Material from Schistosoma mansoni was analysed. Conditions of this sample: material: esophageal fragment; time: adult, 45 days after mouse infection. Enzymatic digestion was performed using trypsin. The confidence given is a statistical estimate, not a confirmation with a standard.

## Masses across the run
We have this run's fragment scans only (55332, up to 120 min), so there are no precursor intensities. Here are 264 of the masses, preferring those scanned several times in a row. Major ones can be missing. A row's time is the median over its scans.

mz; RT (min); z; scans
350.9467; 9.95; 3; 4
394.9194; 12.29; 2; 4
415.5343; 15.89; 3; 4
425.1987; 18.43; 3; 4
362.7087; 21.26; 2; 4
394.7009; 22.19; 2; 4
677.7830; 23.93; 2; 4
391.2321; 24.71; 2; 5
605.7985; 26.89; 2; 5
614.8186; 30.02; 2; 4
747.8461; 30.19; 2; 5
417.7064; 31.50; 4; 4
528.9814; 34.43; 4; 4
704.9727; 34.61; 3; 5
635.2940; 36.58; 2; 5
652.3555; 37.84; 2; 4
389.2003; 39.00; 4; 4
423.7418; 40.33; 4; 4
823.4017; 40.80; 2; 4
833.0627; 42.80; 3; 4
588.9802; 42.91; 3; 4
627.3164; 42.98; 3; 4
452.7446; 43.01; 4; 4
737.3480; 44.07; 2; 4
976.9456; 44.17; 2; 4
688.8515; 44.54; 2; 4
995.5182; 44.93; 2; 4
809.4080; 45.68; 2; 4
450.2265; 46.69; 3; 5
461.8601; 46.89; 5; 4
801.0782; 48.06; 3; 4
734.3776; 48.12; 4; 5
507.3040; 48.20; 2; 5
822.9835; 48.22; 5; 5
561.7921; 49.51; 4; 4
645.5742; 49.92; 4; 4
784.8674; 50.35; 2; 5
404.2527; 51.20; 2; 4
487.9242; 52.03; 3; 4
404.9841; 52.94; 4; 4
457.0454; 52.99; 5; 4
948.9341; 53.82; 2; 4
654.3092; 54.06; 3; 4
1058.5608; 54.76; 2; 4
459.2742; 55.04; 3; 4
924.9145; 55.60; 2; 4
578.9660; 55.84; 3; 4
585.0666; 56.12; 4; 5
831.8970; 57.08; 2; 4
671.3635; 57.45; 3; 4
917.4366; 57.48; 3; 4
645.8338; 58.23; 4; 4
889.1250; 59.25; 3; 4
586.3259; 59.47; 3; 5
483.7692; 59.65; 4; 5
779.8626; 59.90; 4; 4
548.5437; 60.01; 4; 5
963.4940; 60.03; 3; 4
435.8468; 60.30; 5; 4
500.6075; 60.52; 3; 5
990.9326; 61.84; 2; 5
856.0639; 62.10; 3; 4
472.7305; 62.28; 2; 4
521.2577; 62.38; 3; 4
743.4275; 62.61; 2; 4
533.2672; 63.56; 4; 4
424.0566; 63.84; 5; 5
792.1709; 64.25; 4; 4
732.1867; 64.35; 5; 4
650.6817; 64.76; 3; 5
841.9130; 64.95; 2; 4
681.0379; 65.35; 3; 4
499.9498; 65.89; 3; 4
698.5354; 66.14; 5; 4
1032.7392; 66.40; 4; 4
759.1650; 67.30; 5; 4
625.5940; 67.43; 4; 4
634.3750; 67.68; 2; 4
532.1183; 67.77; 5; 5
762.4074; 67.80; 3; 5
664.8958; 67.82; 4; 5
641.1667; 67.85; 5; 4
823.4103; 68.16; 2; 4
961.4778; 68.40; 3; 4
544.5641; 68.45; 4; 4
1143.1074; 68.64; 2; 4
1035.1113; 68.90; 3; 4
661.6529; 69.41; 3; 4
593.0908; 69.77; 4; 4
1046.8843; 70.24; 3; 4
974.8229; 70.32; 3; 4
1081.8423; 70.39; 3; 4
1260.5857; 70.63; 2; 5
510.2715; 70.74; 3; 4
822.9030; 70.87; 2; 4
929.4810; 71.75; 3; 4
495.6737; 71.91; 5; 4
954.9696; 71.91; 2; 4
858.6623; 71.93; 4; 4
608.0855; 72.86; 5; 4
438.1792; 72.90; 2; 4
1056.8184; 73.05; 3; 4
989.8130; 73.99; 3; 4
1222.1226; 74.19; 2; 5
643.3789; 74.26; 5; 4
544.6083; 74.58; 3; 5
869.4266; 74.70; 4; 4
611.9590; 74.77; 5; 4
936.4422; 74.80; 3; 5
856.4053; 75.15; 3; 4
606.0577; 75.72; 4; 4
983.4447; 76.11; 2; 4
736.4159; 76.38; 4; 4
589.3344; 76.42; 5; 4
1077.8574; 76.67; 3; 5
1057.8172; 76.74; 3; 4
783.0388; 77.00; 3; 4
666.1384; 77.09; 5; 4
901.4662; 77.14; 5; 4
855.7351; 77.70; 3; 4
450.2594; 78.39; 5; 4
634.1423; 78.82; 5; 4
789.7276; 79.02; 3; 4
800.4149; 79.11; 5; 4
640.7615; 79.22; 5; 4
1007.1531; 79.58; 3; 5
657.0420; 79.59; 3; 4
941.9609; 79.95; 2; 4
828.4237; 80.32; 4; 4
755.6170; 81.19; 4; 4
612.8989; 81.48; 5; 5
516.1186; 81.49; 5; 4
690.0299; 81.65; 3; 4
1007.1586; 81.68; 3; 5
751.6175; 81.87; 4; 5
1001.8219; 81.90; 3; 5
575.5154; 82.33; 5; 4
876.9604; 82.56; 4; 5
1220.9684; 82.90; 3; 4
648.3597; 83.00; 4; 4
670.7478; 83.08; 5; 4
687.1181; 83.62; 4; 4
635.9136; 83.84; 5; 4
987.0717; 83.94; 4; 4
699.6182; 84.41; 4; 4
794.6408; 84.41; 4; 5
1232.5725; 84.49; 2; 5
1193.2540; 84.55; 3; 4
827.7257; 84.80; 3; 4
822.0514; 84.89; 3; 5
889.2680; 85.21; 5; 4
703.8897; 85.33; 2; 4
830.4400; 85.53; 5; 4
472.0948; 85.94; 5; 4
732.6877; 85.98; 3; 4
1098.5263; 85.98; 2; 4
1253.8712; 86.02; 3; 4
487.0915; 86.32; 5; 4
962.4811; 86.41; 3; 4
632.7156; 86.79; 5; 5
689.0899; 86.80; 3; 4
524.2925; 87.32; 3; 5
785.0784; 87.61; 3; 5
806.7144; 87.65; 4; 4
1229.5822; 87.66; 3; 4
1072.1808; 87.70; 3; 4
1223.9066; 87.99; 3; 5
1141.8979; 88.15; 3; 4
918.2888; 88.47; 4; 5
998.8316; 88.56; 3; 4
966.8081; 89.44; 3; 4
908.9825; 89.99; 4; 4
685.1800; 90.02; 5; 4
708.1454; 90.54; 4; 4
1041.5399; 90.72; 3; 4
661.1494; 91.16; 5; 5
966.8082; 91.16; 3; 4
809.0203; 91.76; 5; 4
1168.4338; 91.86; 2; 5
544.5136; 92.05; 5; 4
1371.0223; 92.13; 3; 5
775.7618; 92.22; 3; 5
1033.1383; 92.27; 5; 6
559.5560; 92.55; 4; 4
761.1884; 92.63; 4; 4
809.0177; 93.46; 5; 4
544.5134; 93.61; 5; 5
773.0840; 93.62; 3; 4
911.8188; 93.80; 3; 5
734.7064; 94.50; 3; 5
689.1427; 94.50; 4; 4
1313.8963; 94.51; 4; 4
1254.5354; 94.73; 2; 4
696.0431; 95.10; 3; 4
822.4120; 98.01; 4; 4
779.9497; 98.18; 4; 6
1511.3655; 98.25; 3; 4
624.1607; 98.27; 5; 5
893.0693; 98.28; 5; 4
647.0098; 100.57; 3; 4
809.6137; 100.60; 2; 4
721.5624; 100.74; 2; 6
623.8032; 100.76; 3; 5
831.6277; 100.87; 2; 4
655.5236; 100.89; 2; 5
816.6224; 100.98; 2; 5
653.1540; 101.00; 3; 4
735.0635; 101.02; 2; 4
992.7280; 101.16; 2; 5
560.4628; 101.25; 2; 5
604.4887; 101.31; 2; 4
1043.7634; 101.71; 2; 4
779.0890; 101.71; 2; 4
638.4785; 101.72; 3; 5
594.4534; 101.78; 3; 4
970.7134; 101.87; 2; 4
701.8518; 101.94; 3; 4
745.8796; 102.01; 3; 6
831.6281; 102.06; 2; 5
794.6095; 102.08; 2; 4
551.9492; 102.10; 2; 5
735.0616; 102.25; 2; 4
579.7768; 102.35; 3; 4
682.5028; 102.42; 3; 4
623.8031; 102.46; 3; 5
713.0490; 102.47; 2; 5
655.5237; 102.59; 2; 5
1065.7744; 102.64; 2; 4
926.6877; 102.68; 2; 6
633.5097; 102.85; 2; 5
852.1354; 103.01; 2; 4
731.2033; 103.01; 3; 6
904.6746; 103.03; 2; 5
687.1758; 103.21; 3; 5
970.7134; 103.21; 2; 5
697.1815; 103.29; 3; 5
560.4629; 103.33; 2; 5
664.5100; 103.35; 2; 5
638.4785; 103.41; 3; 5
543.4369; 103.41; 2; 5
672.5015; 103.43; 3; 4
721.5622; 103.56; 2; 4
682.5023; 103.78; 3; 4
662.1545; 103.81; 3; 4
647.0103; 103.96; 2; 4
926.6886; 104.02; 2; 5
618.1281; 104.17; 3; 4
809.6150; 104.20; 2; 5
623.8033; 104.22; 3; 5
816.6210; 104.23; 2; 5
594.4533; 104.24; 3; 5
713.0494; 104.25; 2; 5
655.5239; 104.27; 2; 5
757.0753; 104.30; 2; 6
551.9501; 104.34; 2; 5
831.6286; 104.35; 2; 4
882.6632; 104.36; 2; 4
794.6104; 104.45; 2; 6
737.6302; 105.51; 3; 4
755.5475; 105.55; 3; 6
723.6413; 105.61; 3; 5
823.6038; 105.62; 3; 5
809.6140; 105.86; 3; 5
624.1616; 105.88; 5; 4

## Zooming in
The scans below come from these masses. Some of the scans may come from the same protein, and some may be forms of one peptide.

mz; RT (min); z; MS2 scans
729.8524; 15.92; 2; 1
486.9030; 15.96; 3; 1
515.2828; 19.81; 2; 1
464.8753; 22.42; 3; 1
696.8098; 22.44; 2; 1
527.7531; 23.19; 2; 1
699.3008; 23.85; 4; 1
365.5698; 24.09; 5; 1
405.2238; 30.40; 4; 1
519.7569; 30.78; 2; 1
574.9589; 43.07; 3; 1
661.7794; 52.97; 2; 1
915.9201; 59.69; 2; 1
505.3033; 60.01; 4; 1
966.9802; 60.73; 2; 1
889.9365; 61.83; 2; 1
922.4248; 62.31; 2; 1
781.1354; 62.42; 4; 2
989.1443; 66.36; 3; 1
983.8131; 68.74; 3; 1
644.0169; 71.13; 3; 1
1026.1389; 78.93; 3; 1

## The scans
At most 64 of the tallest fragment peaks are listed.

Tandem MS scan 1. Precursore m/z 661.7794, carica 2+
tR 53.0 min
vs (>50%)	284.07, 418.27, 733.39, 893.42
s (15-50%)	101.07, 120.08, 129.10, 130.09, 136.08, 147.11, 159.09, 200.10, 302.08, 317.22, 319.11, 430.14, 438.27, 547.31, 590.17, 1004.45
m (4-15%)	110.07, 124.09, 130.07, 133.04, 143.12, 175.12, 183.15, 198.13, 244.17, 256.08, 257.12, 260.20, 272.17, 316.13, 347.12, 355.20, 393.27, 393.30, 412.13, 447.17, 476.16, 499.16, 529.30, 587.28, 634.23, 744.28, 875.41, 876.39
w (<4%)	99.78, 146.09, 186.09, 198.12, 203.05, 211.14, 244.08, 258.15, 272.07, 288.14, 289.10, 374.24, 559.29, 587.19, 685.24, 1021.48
Sequences that fit:
1) C[Pyro-carbamidomethyl]SAQC[Carbamidomethyl]WETGIK | 70%
2) something unlisted | 30%
Source protein: SmKK7 (G4VTQ0), if the peptide is right
Marked peaks: 893.42 y7; 733.39 y6; 418.27 y4; 284.07 b3-H2O; 147.11 y1; 1004.45 y8-NH3; 547.31 y5; 130.09 y1-NH3; 430.14 b4; 302.08 b3; 129.10 y1-H2O; 101.07 imm Q; 317.22 y3; 159.09 imm W; 200.10 internal-AQ; 590.17 b5; 529.30 y5-H2O; 260.20 y2; 476.16 internal-C[Carbamidomethyl]WE; 447.17 internal-SAQC[Carbamidomethyl]; 875.41 y7-H2O; 347.12 internal-C[Carbamidomethyl]W; 316.13 internal-WE; 133.04 imm C(cam); 876.39 y7-NH3; 412.13 b4-H2O; 1021.48 y8; 288.14 internal-WE-CO; 203.05 a2; 289.10 internal-QC[Carbamidomethyl]

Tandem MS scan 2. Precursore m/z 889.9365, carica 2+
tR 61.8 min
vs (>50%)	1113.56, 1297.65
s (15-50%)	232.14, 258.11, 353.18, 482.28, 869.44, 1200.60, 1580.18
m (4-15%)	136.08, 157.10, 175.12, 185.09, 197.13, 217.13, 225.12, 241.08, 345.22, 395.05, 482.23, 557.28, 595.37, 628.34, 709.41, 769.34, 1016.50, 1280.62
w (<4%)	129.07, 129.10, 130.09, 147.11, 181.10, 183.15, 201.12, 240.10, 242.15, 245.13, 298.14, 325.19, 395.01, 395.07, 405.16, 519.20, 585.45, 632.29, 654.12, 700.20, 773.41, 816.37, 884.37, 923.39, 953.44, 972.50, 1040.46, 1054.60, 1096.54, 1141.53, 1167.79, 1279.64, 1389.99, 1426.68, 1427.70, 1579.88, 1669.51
Sequences that fit:
1) [Gln->pyro-Glu]-QLQEPSPFC[Carbamidomethyl]NIHLGR | 99%
Source protein: C2 domain-containing protein (A0A5K4F3F5)
Marked peaks: 1297.65 y11; 1113.56 y9; 353.18 b3; 232.14 y2; 482.28 y4; 869.44 y7; 258.11 internal-QE; 1200.60 y10; 345.22 y3; 175.12 y1; 709.41 y6; 225.12 b2; 482.23 b4; 1016.50 y8; 1280.62 y11-NH3; 595.37 y5; 157.10 internal-PS-CO; 197.13 a2; 557.28 y9++; 217.13 internal-PF-CO; 769.34 internal-PFC[Carbamidomethyl]NIH; 185.09 internal-PS; 242.15 internal-LQ; 1427.70 y12 isotope; 1279.64 y11-H2O; 1096.54 y9-NH3; 632.29 internal-PFC[Carbamidomethyl]NI; 519.20 internal-PFC[Carbamidomethyl]N; 240.10 internal-QE-H2O; 245.13 internal-PF; 325.19 a3; 1426.68 y12; 405.16 internal-PFC[Carbamidomethyl]

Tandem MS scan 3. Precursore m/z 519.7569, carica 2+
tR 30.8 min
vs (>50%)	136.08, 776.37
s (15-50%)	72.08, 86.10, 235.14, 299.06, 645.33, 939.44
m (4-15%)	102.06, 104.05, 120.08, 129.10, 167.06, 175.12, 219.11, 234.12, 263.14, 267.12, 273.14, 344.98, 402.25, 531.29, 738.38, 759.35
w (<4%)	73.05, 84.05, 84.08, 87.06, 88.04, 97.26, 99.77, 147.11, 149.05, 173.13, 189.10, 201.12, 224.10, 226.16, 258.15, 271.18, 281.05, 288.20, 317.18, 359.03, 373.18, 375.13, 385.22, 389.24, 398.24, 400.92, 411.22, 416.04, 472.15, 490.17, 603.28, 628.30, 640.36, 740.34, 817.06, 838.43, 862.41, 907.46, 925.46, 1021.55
Sequences that fit:
1) VYMNENIR | 99%
Source protein: C2 domain-containing protein (A0A5K4F3F5)
Marked peaks: 776.37 y6; 136.08 imm Y; 645.33 y5; 235.14 a2; 72.08 imm V; 939.44 y7; 86.10 imm L/I; 175.12 y1; 263.14 b2; 104.05 imm M; 759.35 y6-NH3; 531.29 y4; 102.06 imm E; 402.25 y3; 87.06 imm N; 628.30 y5-NH3; 288.20 y2; 84.05 imm E-H2O; 385.22 y3-NH3; 271.18 y2-NH3; 375.13 internal-MNE

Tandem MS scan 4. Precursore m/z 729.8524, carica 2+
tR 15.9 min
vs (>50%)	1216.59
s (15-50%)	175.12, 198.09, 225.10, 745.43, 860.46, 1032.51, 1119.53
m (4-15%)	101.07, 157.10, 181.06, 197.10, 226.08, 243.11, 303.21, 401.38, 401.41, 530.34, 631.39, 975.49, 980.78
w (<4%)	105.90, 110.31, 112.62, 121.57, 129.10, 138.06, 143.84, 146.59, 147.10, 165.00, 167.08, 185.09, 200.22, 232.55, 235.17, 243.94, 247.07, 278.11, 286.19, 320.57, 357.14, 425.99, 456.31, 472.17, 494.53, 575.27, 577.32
Sequences that fit:
1) QNPSGDDNTNIKR | 99%
Source protein: C2 domain-containing protein (A0A5K4F3F5)
Marked peaks: 1216.59 y11; 1119.53 y10; 1032.51 y9; 745.43 y6; 860.46 y7; 225.10 b2-H2O; 175.12 y1; 243.11 b2; 226.08 b2-NH3; 101.07 a1; 975.49 y8; 530.34 y4; 157.10 internal-PS-CO; 303.21 y2; 631.39 y5; 357.14 internal-PSGD; 472.17 internal-PSGDD; 185.09 internal-PS; 167.08 internal-PS-H2O; 286.19 y2-NH3

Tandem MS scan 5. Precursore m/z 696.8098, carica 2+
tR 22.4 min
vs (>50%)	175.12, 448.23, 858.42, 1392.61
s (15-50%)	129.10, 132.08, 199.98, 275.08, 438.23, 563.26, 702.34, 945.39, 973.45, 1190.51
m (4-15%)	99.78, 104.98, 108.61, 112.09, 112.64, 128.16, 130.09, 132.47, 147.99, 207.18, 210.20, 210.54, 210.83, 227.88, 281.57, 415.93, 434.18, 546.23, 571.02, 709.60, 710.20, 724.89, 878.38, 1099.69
Sequences that fit:
1) NC[Carbamidomethyl]QDGVRDC[Carbamidomethyl]IR | 99%
Source protein: SmKK7 (G4VTQ0)
Marked peaks: 1392.61 p; 448.23 y3; 175.12 y1; 858.42 y7-NH3; 945.39 b8; 973.45 y8-NH3; 275.08 b2; 438.23 y7++; 702.34 y5-NH3; 563.26 y4; 546.23 y4-NH3; 112.09 imm R-NH3

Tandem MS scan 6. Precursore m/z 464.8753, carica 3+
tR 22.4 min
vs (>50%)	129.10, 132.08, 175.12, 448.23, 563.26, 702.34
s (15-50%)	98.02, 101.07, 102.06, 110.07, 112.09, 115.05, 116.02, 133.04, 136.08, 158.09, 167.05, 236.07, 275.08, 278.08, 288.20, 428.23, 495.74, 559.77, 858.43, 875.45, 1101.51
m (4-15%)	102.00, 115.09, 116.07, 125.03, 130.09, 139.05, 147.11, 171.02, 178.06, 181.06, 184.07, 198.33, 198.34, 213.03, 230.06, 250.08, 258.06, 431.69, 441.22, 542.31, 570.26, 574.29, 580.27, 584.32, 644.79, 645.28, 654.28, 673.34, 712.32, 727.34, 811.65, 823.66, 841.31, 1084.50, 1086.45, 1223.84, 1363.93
Same neutral mass as scan 5, at another charge and at about the same time. Shared peaks include that scan's b2, y1, y3 and y4.
Sequences that fit:
1) NC[Carbamidomethyl]QDGVRDC[Carbamidomethyl]IR | 99%
Source protein: SmKK7 (G4VTQ0)
Marked peaks: 175.12 y1; 448.23 y3; 702.34 y5-NH3; 563.26 y4; 875.45 y7; 133.04 imm C(cam); 112.09 imm R-NH3; 495.74 y8++; 1101.51 y9-NH3; 275.08 b2; 858.43 y7-NH3; 101.07 imm Q; 158.09 y1-NH3; 288.20 y2; 559.77 y9++; 428.23 internal-DGVR; 258.06 b2-NH3

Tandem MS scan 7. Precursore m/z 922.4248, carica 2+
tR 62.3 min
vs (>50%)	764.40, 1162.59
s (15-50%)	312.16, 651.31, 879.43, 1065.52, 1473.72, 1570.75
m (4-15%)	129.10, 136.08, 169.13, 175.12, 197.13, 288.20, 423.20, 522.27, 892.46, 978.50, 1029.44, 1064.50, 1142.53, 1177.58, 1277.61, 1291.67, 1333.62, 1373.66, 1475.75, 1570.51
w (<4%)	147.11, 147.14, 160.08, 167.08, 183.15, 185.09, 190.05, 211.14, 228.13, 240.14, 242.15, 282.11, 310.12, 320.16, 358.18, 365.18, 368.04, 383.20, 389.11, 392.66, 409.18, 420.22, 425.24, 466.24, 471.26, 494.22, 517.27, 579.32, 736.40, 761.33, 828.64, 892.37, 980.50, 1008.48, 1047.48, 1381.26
Sequences that fit:
1) [Acetyl]-M[Oxidation]LNGDILHMEDNDLR | 90%
Source protein: Calmodulin (A0A3Q0KM81)
Marked peaks: 288.20 y2; 175.12 y1; 1029.44 y8; 1142.53 y9; 190.05 b1; 892.37 y7; 761.33 y6; 517.27 y4
Apparently also in the isolation window: LGHDVELQDGILPVDPSVDGQLYQR/3 at m/z 921.80, with 423.20 b4; 466.24 y3; 522.27 b5; 579.32 y4; 651.31 b6; 764.40 y6; 879.43 y7; 892.46 b8; 978.50 y8; 1064.50 b10; 1162.59 y10; 1177.58 b11; 1277.61 y11

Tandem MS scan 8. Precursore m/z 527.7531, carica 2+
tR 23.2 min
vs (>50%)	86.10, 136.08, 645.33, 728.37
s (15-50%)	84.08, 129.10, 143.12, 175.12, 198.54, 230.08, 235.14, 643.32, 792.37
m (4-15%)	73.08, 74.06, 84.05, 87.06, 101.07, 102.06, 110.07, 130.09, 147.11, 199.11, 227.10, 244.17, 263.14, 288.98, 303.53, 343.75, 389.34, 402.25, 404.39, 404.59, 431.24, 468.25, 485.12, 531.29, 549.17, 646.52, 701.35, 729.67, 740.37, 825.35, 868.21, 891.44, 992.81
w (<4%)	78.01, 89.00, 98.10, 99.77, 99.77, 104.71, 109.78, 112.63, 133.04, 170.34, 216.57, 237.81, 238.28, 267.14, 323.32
Compared with scan 3, this peptide measures about 15.99 Da heavier. The peaks in common include scan 3's b2, y1, y3, y4 and y5. Shifted by that mass: that scan's y6 to 792.37.
Sequences that fit:
1) VYM[Oxidation]NENIR | 99%
Source protein: C2 domain-containing protein (A0A5K4F3F5)
Marked peaks: 136.08 imm Y; 645.33 y5; 728.37 y6-CH4SO; 86.10 imm L/I; 235.14 a2; 792.37 y6; 175.12 y1; 531.29 y4; 891.44 y7-CH4SO; 263.14 b2; 402.25 y3; 84.05 imm E-H2O; 87.06 imm N; 102.06 imm E

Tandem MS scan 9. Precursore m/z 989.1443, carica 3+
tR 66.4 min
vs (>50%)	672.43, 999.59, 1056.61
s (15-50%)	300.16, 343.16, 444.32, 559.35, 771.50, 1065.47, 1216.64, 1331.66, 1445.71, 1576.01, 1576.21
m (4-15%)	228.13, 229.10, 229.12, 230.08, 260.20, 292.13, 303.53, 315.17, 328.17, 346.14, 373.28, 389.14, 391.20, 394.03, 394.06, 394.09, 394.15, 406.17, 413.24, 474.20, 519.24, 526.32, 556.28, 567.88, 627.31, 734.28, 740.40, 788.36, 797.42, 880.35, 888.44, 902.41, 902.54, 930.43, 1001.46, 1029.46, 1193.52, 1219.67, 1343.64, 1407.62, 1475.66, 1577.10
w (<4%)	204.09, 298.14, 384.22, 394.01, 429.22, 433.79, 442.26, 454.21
Sequences that fit:
1) GEKPTM[Oxidation]QNYQVDLNDC[Carbamidomethyl]GPMVLDALIK | 99%
Source protein: Succinate dehydrogenase [ubiquinone] iron-sulfur subunit, mitochondrial (A0A5K4EI03)
Marked peaks: 1056.61 y10; 999.59 y9; 672.43 y6; 1216.64 y11; 1331.66 y12; 771.50 y7; 444.32 y4; 1445.71 y13; 559.35 y5; 343.16 internal-QVD; 1065.47 b9; 300.16 internal-LDA; 260.20 y2; 902.41 b8; 1193.52 b10; 902.54 y8; 292.13 internal-YQ; 229.12 internal-DL; 1407.62 b12; 556.28 internal-PMVLD; 413.24 internal-LDAL; 373.28 y3; 474.20 internal-PTM[Oxidation]Q; 788.36 b7; 228.13 internal-QV; 315.17 b3; 229.10 internal-PM; 406.17 internal-QNY; 346.14 internal-PTM[Oxidation]; 230.08 internal-ND; 328.17 internal-PMV; 391.20 internal-YQV; 298.14 b3-NH3

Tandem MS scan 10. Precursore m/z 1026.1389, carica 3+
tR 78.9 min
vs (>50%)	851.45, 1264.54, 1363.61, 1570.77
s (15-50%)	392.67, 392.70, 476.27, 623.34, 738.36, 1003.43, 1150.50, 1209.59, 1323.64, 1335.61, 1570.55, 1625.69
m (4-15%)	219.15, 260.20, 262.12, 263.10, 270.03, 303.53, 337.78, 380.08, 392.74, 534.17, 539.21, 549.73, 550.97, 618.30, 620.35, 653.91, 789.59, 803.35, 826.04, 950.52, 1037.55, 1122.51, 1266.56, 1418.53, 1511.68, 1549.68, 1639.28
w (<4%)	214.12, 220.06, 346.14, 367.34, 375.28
Sequences that fit:
1) SSDDELREAFNVFDQNGDSVIDFSEIK | 99%
Source protein: Calmodulin (A0A3Q0KM81)
Marked peaks: 1264.54 b11; 1363.61 b12; 851.45 y7; 1209.59 y11; 738.36 y6; 1150.50 b10; 1003.43 b9; 623.34 y5; 1335.61 a12; 1323.64 y12; 476.27 y4; 1625.69 b14; 1037.55 y9; 262.12 internal-FN; 1549.68 y14-NH3; 950.52 y8; 260.20 y2; 803.35 b7; 534.17 b5; 263.10 internal-FD; 214.12 internal-NV

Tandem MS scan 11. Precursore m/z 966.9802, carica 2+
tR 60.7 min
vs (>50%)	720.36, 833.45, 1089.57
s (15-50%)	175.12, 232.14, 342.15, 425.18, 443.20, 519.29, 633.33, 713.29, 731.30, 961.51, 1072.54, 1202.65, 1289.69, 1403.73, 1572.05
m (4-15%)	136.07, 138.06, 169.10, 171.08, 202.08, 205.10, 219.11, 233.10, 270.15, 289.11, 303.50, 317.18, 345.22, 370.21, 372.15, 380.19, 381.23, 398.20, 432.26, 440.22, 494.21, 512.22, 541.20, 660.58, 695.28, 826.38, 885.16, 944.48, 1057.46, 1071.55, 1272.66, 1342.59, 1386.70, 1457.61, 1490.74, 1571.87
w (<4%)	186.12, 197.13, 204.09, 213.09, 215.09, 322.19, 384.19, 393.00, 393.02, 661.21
Sequences that fit:
1) [Gln->pyro-Glu]-QVMTSNSIQQISNSSLGR | 99%
Source protein: C2 domain-containing protein (A0A5K4F3F5)
Marked peaks: 1089.57 y10; 720.36 y7; 833.45 y8; 961.51 y9; 443.20 b4; 1072.54 y10-NH3; 1289.69 y12; 713.29 b7-H2O; 1202.65 y11; 232.14 y2; 731.30 b7; 1403.73 y13; 425.18 b4-H2O; 175.12 y1; 633.33 y6; 342.15 b3; 519.29 y5; 512.22 b5-H2O; 944.48 y9-NH3; 1386.70 y13-NH3; 432.26 y4; 202.08 internal-SN; 233.10 internal-MT; 1490.74 y14; 289.11 internal-SNS; 205.10 internal-MT-CO; 1071.55 y10-H2O; 1272.66 y12-NH3; 345.22 y3; 826.38 b8-H2O; 370.21 internal-IQQ; 215.09 internal-MT-H2O

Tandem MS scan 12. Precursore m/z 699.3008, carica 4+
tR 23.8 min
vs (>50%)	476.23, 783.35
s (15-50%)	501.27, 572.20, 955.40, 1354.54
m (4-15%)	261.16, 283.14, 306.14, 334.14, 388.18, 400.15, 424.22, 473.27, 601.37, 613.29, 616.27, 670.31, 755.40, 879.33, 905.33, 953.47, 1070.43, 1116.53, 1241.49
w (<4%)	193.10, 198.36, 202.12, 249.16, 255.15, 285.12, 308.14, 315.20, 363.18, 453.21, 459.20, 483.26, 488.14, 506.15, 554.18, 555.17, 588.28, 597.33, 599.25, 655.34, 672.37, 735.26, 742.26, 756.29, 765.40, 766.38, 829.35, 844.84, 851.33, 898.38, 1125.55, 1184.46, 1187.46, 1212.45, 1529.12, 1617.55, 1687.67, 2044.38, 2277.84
Sequences that fit: unidentified

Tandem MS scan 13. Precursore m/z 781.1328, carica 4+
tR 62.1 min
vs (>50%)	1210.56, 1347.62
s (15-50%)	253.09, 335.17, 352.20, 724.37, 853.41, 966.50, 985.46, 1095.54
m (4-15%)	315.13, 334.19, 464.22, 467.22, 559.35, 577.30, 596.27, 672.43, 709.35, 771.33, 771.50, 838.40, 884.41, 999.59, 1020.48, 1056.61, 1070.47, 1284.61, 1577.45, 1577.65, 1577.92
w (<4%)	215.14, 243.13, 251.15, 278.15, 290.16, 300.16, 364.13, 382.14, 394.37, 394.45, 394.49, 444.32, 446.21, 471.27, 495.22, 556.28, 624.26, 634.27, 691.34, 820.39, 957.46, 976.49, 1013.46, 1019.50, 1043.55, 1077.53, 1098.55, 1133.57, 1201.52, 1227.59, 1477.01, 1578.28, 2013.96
Relative to scan 9, the neutral mass is about 156.09 Da heavier. The peaks in common include that scan's y4, y5, y6, y7, y9 and y10. Moved by the same mass: that scan's b3 to 471.27 (b4 here).
Sequences that fit:
1) RGEKPTM[Oxidation]QNYQVDLNDC[Carbamidomethyl]GPMVLDALIK | 90%
Source protein: Succinate dehydrogenase [ubiquinone] iron-sulfur subunit, mitochondrial (A0A5K4EI03)
Marked peaks: 464.22 b8-NH3++; 672.43 y6; 999.59 y9; 1056.61 y10; 771.50 y7; 559.35 y5; 471.27 b4; 444.32 y4

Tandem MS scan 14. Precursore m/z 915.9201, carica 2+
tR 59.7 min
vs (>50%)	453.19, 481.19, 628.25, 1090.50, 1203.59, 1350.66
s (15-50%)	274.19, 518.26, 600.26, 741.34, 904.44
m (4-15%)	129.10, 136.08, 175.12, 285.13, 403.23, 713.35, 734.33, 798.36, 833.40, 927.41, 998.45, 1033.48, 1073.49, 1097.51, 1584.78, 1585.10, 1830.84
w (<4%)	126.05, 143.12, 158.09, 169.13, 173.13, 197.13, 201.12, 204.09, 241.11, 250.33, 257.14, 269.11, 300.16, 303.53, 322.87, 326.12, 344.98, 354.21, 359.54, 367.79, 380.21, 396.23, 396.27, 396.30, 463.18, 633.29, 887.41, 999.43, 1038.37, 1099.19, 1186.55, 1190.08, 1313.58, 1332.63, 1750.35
Sequences that fit:
1) [Gln->pyro-Glu]-QTMHFLGEAVTDDEVR | 99%
Source protein: Calmodulin (A0A3Q0KM81)
Marked peaks: 1090.50 y10; 1203.59 y11; 481.19 b4; 1350.66 y12; 453.19 a4; 628.25 b5; 600.26 a5; 904.44 y8; 518.26 y4; 741.34 b6; 274.19 y2; 927.41 b8; 833.40 y7; 403.23 y3; 1033.48 y9; 175.12 y1; 998.45 b9; 734.33 y6; 798.36 b7; 713.35 a6; 1830.84 p; 1097.51 b10; 285.13 internal-HF; 633.29 y5; 1186.55 y11-NH3; 887.41 y8-NH3; 1313.58 b12; 463.18 b4-H2O; 300.16 internal-LGE; 201.12 internal-VT; 257.14 internal-HF-CO; 158.09 y1-NH3; 241.11 internal-MH-CO; 173.13 internal-VT-CO; 326.12 b3-H2O; 269.11 internal-MH

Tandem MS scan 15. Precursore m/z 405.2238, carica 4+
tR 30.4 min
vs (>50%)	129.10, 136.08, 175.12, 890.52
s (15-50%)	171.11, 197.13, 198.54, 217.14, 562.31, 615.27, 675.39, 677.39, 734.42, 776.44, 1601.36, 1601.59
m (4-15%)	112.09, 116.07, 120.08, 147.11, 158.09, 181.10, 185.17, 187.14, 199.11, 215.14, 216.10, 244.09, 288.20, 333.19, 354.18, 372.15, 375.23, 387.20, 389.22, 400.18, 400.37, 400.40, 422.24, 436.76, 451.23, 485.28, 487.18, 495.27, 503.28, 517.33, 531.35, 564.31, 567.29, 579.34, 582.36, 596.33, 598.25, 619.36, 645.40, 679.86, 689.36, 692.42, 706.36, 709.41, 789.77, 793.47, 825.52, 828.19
Sequences that fit:
1) IKNEQDPTLTFRR | 99%
Source protein: Succinate dehydrogenase [ubiquinone] iron-sulfur subunit, mitochondrial (A0A5K4EI03)
Marked peaks: 890.52 y7; 175.12 y1; 562.31 y4-NH3; 776.44 y6-NH3; 675.39 y5-NH3; 112.09 imm R-NH3; 120.08 imm F; 579.34 y4; 436.76 y7-H2O++; 692.42 y5; 793.47 y6; 158.09 y1-NH3; 487.18 internal-NEQD; 503.28 y8++; 372.15 internal-NEQ

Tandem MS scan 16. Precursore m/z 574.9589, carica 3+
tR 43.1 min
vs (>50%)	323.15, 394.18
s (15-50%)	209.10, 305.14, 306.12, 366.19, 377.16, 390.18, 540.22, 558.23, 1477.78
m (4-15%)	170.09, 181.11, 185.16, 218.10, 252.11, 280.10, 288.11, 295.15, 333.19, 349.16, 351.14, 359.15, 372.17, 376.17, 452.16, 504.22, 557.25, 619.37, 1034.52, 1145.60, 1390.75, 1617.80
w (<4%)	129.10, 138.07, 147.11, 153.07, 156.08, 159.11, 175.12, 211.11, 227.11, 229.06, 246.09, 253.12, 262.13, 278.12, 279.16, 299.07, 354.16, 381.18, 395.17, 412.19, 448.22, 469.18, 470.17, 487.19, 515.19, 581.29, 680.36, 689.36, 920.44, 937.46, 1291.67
Sequences that fit:
1) NMSVTRPFTLQDTGR | 90%
Source protein: C2 domain-containing protein (A0A5K4F3F5)
Marked peaks: 1477.78 y13; 333.19 y3; 1390.75 y12; 218.10 a2; 937.46 y8; 920.44 y8-NH3; 1291.67 y11; 246.09 b2; 448.22 y4; 175.12 y1; 229.06 b2-NH3; 689.36 y6

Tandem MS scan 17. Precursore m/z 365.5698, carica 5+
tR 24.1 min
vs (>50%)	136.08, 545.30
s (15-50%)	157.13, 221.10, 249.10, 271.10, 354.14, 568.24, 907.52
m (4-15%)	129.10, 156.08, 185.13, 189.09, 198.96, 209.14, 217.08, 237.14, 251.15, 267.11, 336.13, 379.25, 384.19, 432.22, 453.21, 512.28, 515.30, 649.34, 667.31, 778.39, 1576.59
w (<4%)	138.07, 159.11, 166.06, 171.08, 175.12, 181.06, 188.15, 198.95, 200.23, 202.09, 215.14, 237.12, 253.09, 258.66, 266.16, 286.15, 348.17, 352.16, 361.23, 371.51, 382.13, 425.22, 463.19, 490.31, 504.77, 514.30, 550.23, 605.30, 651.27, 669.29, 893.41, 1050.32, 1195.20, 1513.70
Sequences that fit:
1) VSEHVDTYDEHKLHD | 98%
Source protein: SmKK7 (G4VTQ0)
Marked peaks: 136.08 imm Y; 271.10 y2; 354.14 internal-SEH; 336.13 internal-SEH-H2O; 512.28 y4; 379.25 internal-HKL; 649.34 y5; 453.21 b4; 384.19 y3; 667.31 b6; 778.39 y6; 352.16 internal-HVD; 159.11 a2; 893.41 y7; 425.22 a4; 382.13 internal-DEH; 253.09 y2-H2O

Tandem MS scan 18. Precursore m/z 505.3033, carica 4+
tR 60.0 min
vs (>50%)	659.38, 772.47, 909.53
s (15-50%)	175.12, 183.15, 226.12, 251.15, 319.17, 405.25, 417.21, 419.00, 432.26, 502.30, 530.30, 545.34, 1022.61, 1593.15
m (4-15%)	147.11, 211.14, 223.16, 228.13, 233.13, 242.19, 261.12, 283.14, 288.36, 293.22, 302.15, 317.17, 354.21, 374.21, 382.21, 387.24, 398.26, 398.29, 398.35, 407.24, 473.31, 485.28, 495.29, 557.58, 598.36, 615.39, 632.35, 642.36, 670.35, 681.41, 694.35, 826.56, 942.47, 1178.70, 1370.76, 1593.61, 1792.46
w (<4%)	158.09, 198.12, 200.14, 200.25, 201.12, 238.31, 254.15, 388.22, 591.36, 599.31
Sequences that fit:
1) LKYPLPQGVLHINIISGR | 99%
Source protein: C2 domain-containing protein (A0A5K4F3F5)
Marked peaks: 659.38 y6; 772.47 y7; 909.53 y8; 1022.61 y9; 502.30 b4; 432.26 y4; 405.25 b3; 319.17 y3; 226.12 internal-PQ; 545.34 y5; 175.12 y1; 251.15 internal-LH; 183.15 internal-PL-CO; 382.21 internal-PQGV; 242.19 b2; 632.35 internal-PQGVLH; 283.14 internal-PQG; 485.28 b4-NH3; 261.12 internal-YP; 223.16 internal-LH-CO; 1178.70 y11; 598.36 b5-NH3; 233.13 internal-YP-CO; 495.29 internal-PQGVL; 407.24 internal-GVLH; 211.14 internal-PL; 387.24 b3-H2O; 302.15 y3-NH3; 615.39 b5; 374.21 internal-YPL; 228.13 internal-IN; 642.36 y6-NH3; 388.22 b3-NH3; 201.12 internal-IS; 158.09 y1-NH3; 200.14 internal-IN-CO; 198.12 internal-PQ-CO

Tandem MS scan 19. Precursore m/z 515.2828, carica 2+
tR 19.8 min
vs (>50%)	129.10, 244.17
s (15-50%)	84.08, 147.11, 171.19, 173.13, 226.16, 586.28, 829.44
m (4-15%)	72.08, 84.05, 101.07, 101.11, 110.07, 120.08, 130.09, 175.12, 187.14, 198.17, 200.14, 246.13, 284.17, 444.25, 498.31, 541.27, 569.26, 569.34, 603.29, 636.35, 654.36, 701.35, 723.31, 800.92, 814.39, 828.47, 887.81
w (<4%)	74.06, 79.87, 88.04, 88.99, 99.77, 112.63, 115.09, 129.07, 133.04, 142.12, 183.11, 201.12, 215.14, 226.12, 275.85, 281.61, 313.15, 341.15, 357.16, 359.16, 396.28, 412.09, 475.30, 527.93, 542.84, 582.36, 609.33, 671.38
Sequences that fit:
1) TVKDNLDPK | 99%
Source protein: C2 domain-containing protein (A0A5K4F3F5)
Marked peaks: 244.17 y2; 129.10 y1-H2O; 84.08 imm K-NH3; 173.13 a2; 147.11 y1; 226.16 y2-H2O; 829.44 y7; 654.36 b6-NH3; 72.08 imm V; 130.09 y1-NH3; 701.35 y6; 444.25 b4; 541.27 b5-NH3; 101.11 imm K; 74.06 a1; 201.12 b2; 671.38 b6; 88.04 imm D; 183.11 b2-H2O

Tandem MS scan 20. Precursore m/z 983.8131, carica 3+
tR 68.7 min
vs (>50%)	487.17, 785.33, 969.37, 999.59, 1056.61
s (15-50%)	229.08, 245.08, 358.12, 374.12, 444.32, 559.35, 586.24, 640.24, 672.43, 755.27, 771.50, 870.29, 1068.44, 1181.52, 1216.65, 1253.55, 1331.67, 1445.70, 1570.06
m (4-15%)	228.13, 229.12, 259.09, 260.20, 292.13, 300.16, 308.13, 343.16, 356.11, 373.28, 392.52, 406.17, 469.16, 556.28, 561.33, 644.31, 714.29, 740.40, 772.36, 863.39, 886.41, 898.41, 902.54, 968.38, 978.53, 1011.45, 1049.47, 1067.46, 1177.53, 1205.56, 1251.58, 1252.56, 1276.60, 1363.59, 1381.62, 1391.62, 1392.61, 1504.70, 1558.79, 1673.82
Relative to scan 9, the neutral mass is about 15.99 Da lighter. The peaks in common include scan 9's y6, y7, y8, y9, y10, y11, y12 and y13. Shifted by that mass: that scan's b7 to 772.36, b8 to 886.41, b9 to 1049.47, b10 to 1177.53, b12 to 1391.62.
Sequences that fit:
1) GEKPTMQNYQVDLNDC[Carbamidomethyl]GPMVLDALIK | 99%
Source protein: Succinate dehydrogenase [ubiquinone] iron-sulfur subunit, mitochondrial (A0A5K4EI03)
Marked peaks: 1056.61 y10; 999.59 y9; 672.43 y6; 444.32 y4; 1253.55 b22++; 1331.67 y12; 1445.70 y13; 771.50 y7; 1216.65 y11; 559.35 y5; 1673.82 y15; 1392.61 b12 isotope; 260.20 y2; 1391.62 b12; 902.54 y8; 343.16 internal-QVD; 772.36 b7; 300.16 internal-LDA; 886.41 b8; 1177.53 b10; 644.31 b6; 1276.60 b11; 1049.47 b9; 373.28 y3; 406.17 internal-QNY; 1504.70 b13; 556.28 internal-PMVLD; 1558.79 y14

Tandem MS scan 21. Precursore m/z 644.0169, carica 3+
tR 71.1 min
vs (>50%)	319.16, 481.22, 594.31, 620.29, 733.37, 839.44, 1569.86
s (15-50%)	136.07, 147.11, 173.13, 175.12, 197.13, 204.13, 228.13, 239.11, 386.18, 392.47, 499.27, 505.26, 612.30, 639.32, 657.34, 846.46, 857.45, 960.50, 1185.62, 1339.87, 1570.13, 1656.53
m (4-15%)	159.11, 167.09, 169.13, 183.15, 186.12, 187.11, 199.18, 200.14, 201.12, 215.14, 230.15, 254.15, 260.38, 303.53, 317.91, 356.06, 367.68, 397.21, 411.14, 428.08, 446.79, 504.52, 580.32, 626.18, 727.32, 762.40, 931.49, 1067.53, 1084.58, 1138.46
Sequences that fit:
1) THFIGTLSINLIDSVDGK | 99%
Source protein: C2 domain-containing protein (A0A5K4F3F5)
Marked peaks: 620.29 y6; 839.44 b8-H2O; 733.37 y7; 319.16 y3; 204.13 y2; 386.18 b3; 239.11 b2; 846.46 y8; 857.45 b8; 639.32 b6-H2O; 228.13 internal-IN; 173.13 internal-LS-CO; 505.26 y5; 960.50 y9; 147.11 y1; 657.34 b6; 499.27 b4; 197.13 internal-TL-H2O; 1084.58 b10; 200.14 internal-IN-CO; 201.12 internal-LS; 215.14 internal-TL; 186.12 y2-H2O; 187.11 y2-NH3

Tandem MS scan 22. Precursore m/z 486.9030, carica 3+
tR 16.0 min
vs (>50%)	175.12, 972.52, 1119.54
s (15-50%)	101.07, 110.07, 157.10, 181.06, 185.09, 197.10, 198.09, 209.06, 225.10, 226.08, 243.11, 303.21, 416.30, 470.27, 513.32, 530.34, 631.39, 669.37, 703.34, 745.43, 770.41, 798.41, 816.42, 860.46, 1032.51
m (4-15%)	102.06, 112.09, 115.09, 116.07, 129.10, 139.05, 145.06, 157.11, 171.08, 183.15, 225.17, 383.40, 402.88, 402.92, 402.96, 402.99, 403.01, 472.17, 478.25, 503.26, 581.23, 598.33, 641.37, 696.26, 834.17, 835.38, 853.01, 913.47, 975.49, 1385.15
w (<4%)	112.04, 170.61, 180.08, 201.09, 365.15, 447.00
Same neutral mass as scan 4, in a different charge state and at about the same time. The peaks in common include that scan's y2, y4, y5, y6, y7, y8, y9 and y10.
Sequences that fit:
1) QNPSGDDNTNIKR | 99%
Source protein: C2 domain-containing protein (A0A5K4F3F5)
Marked peaks: 175.12 y1; 1119.54 y10; 530.34 y4; 1032.51 y9; 225.10 b2-H2O; 157.10 internal-PS-CO; 860.46 y7; 631.39 y5; 226.08 b2-NH3; 416.30 y3; 745.43 y6; 303.21 y2; 243.11 b2; 185.09 internal-PS; 101.07 a1; 513.32 y4-NH3; 112.09 imm R-NH3; 696.26 b7-H2O; 157.11 y1-H2O; 975.49 y8; 581.23 b6-H2O; 145.06 internal-SG; 472.17 internal-PSGDD
Apparently also in the isolation window: LRAEQEAR/2 at m/z 486.76, with 470.27 b4; 503.26 y4; 598.33 b5; 703.34 y6; 798.41 b7

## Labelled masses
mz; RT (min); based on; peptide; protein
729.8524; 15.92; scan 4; QNPSGDDNTNIKR; C2 domain-containing protein (A0A5K4F3F5)
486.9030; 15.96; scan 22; QNPSGDDNTNIKR; C2 domain-containing protein (A0A5K4F3F5)
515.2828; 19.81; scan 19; TVKDNLDPK; C2 domain-containing protein (A0A5K4F3F5)
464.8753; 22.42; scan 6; NC[Carbamidomethyl]QDGVRDC[Carbamidomethyl]IR; SmKK7 (G4VTQ0)
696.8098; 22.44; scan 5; NC[Carbamidomethyl]QDGVRDC[Carbamidomethyl]IR; SmKK7 (G4VTQ0)
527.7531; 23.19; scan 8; VYM[Oxidation]NENIR; C2 domain-containing protein (A0A5K4F3F5)
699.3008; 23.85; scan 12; unlabelled; -
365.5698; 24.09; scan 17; VSEHVDTYDEHKLHD; SmKK7 (G4VTQ0)
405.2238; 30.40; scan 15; IKNEQDPTLTFRR; Succinate dehydrogenase [ubiquinone] iron-sulfur subunit, mitochondrial (A0A5K4EI03)
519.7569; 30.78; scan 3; VYMNENIR; C2 domain-containing protein (A0A5K4F3F5)
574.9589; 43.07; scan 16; NMSVTRPFTLQDTGR; C2 domain-containing protein (A0A5K4F3F5)
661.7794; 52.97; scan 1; C[Pyro-carbamidomethyl]SAQC[Carbamidomethyl]WETGIK (uncertain); SmKK7 (G4VTQ0), if the peptide is right
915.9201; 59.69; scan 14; [Gln->pyro-Glu]-QTMHFLGEAVTDDEVR; Calmodulin (A0A3Q0KM81)
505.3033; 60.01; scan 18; LKYPLPQGVLHINIISGR; C2 domain-containing protein (A0A5K4F3F5)
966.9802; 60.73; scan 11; [Gln->pyro-Glu]-QVMTSNSIQQISNSSLGR; C2 domain-containing protein (A0A5K4F3F5)
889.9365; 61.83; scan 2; [Gln->pyro-Glu]-QLQEPSPFC[Carbamidomethyl]NIHLGR; C2 domain-containing protein (A0A5K4F3F5)
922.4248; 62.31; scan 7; [Acetyl]-M[Oxidation]LNGDILHMEDNDLR; Calmodulin (A0A3Q0KM81)
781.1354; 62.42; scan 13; RGEKPTM[Oxidation]QNYQVDLNDC[Carbamidomethyl]GPMVLDALIK; Succinate dehydrogenase [ubiquinone] iron-sulfur subunit, mitochondrial (A0A5K4EI03)
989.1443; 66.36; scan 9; GEKPTM[Oxidation]QNYQVDLNDC[Carbamidomethyl]GPMVLDALIK; Succinate dehydrogenase [ubiquinone] iron-sulfur subunit, mitochondrial (A0A5K4EI03)
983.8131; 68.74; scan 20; GEKPTMQNYQVDLNDC[Carbamidomethyl]GPMVLDALIK; Succinate dehydrogenase [ubiquinone] iron-sulfur subunit, mitochondrial (A0A5K4EI03)
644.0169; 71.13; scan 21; THFIGTLSINLIDSVDGK; C2 domain-containing protein (A0A5K4F3F5)
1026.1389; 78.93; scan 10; SSDDELREAFNVFDQNGDSVIDFSEIK; Calmodulin (A0A3Q0KM81)

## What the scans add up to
- Scans 2, 3, 4, 8, 11, 16, 18, 19, 21 and 22: 8 peptides of C2 domain-containing protein (A0A5K4F3F5). These scans cover residues 167-174, 290-307, 464-478, 538-552, 572-584, 646-663, 720-728 and 764-781 of its 796 residues.
- Scans 5, 6 and 17: 2 peptides of SmKK7 (G4VTQ0). These scans cover residues 50-60 and 65-79 of its 79 residues. Scan 1 may belong here too.
- Scans 7, 10 and 14: 3 peptides of Calmodulin (A0A3Q0KM81). These scans cover residues 1-15 and 85-127 of its 164 residues.
- Scans 9, 13, 15 and 20: 3 peptides of Succinate dehydrogenase [ubiquinone] iron-sulfur subunit, mitochondrial (A0A5K4EI03). These scans cover residues 14-53 of its 250 residues.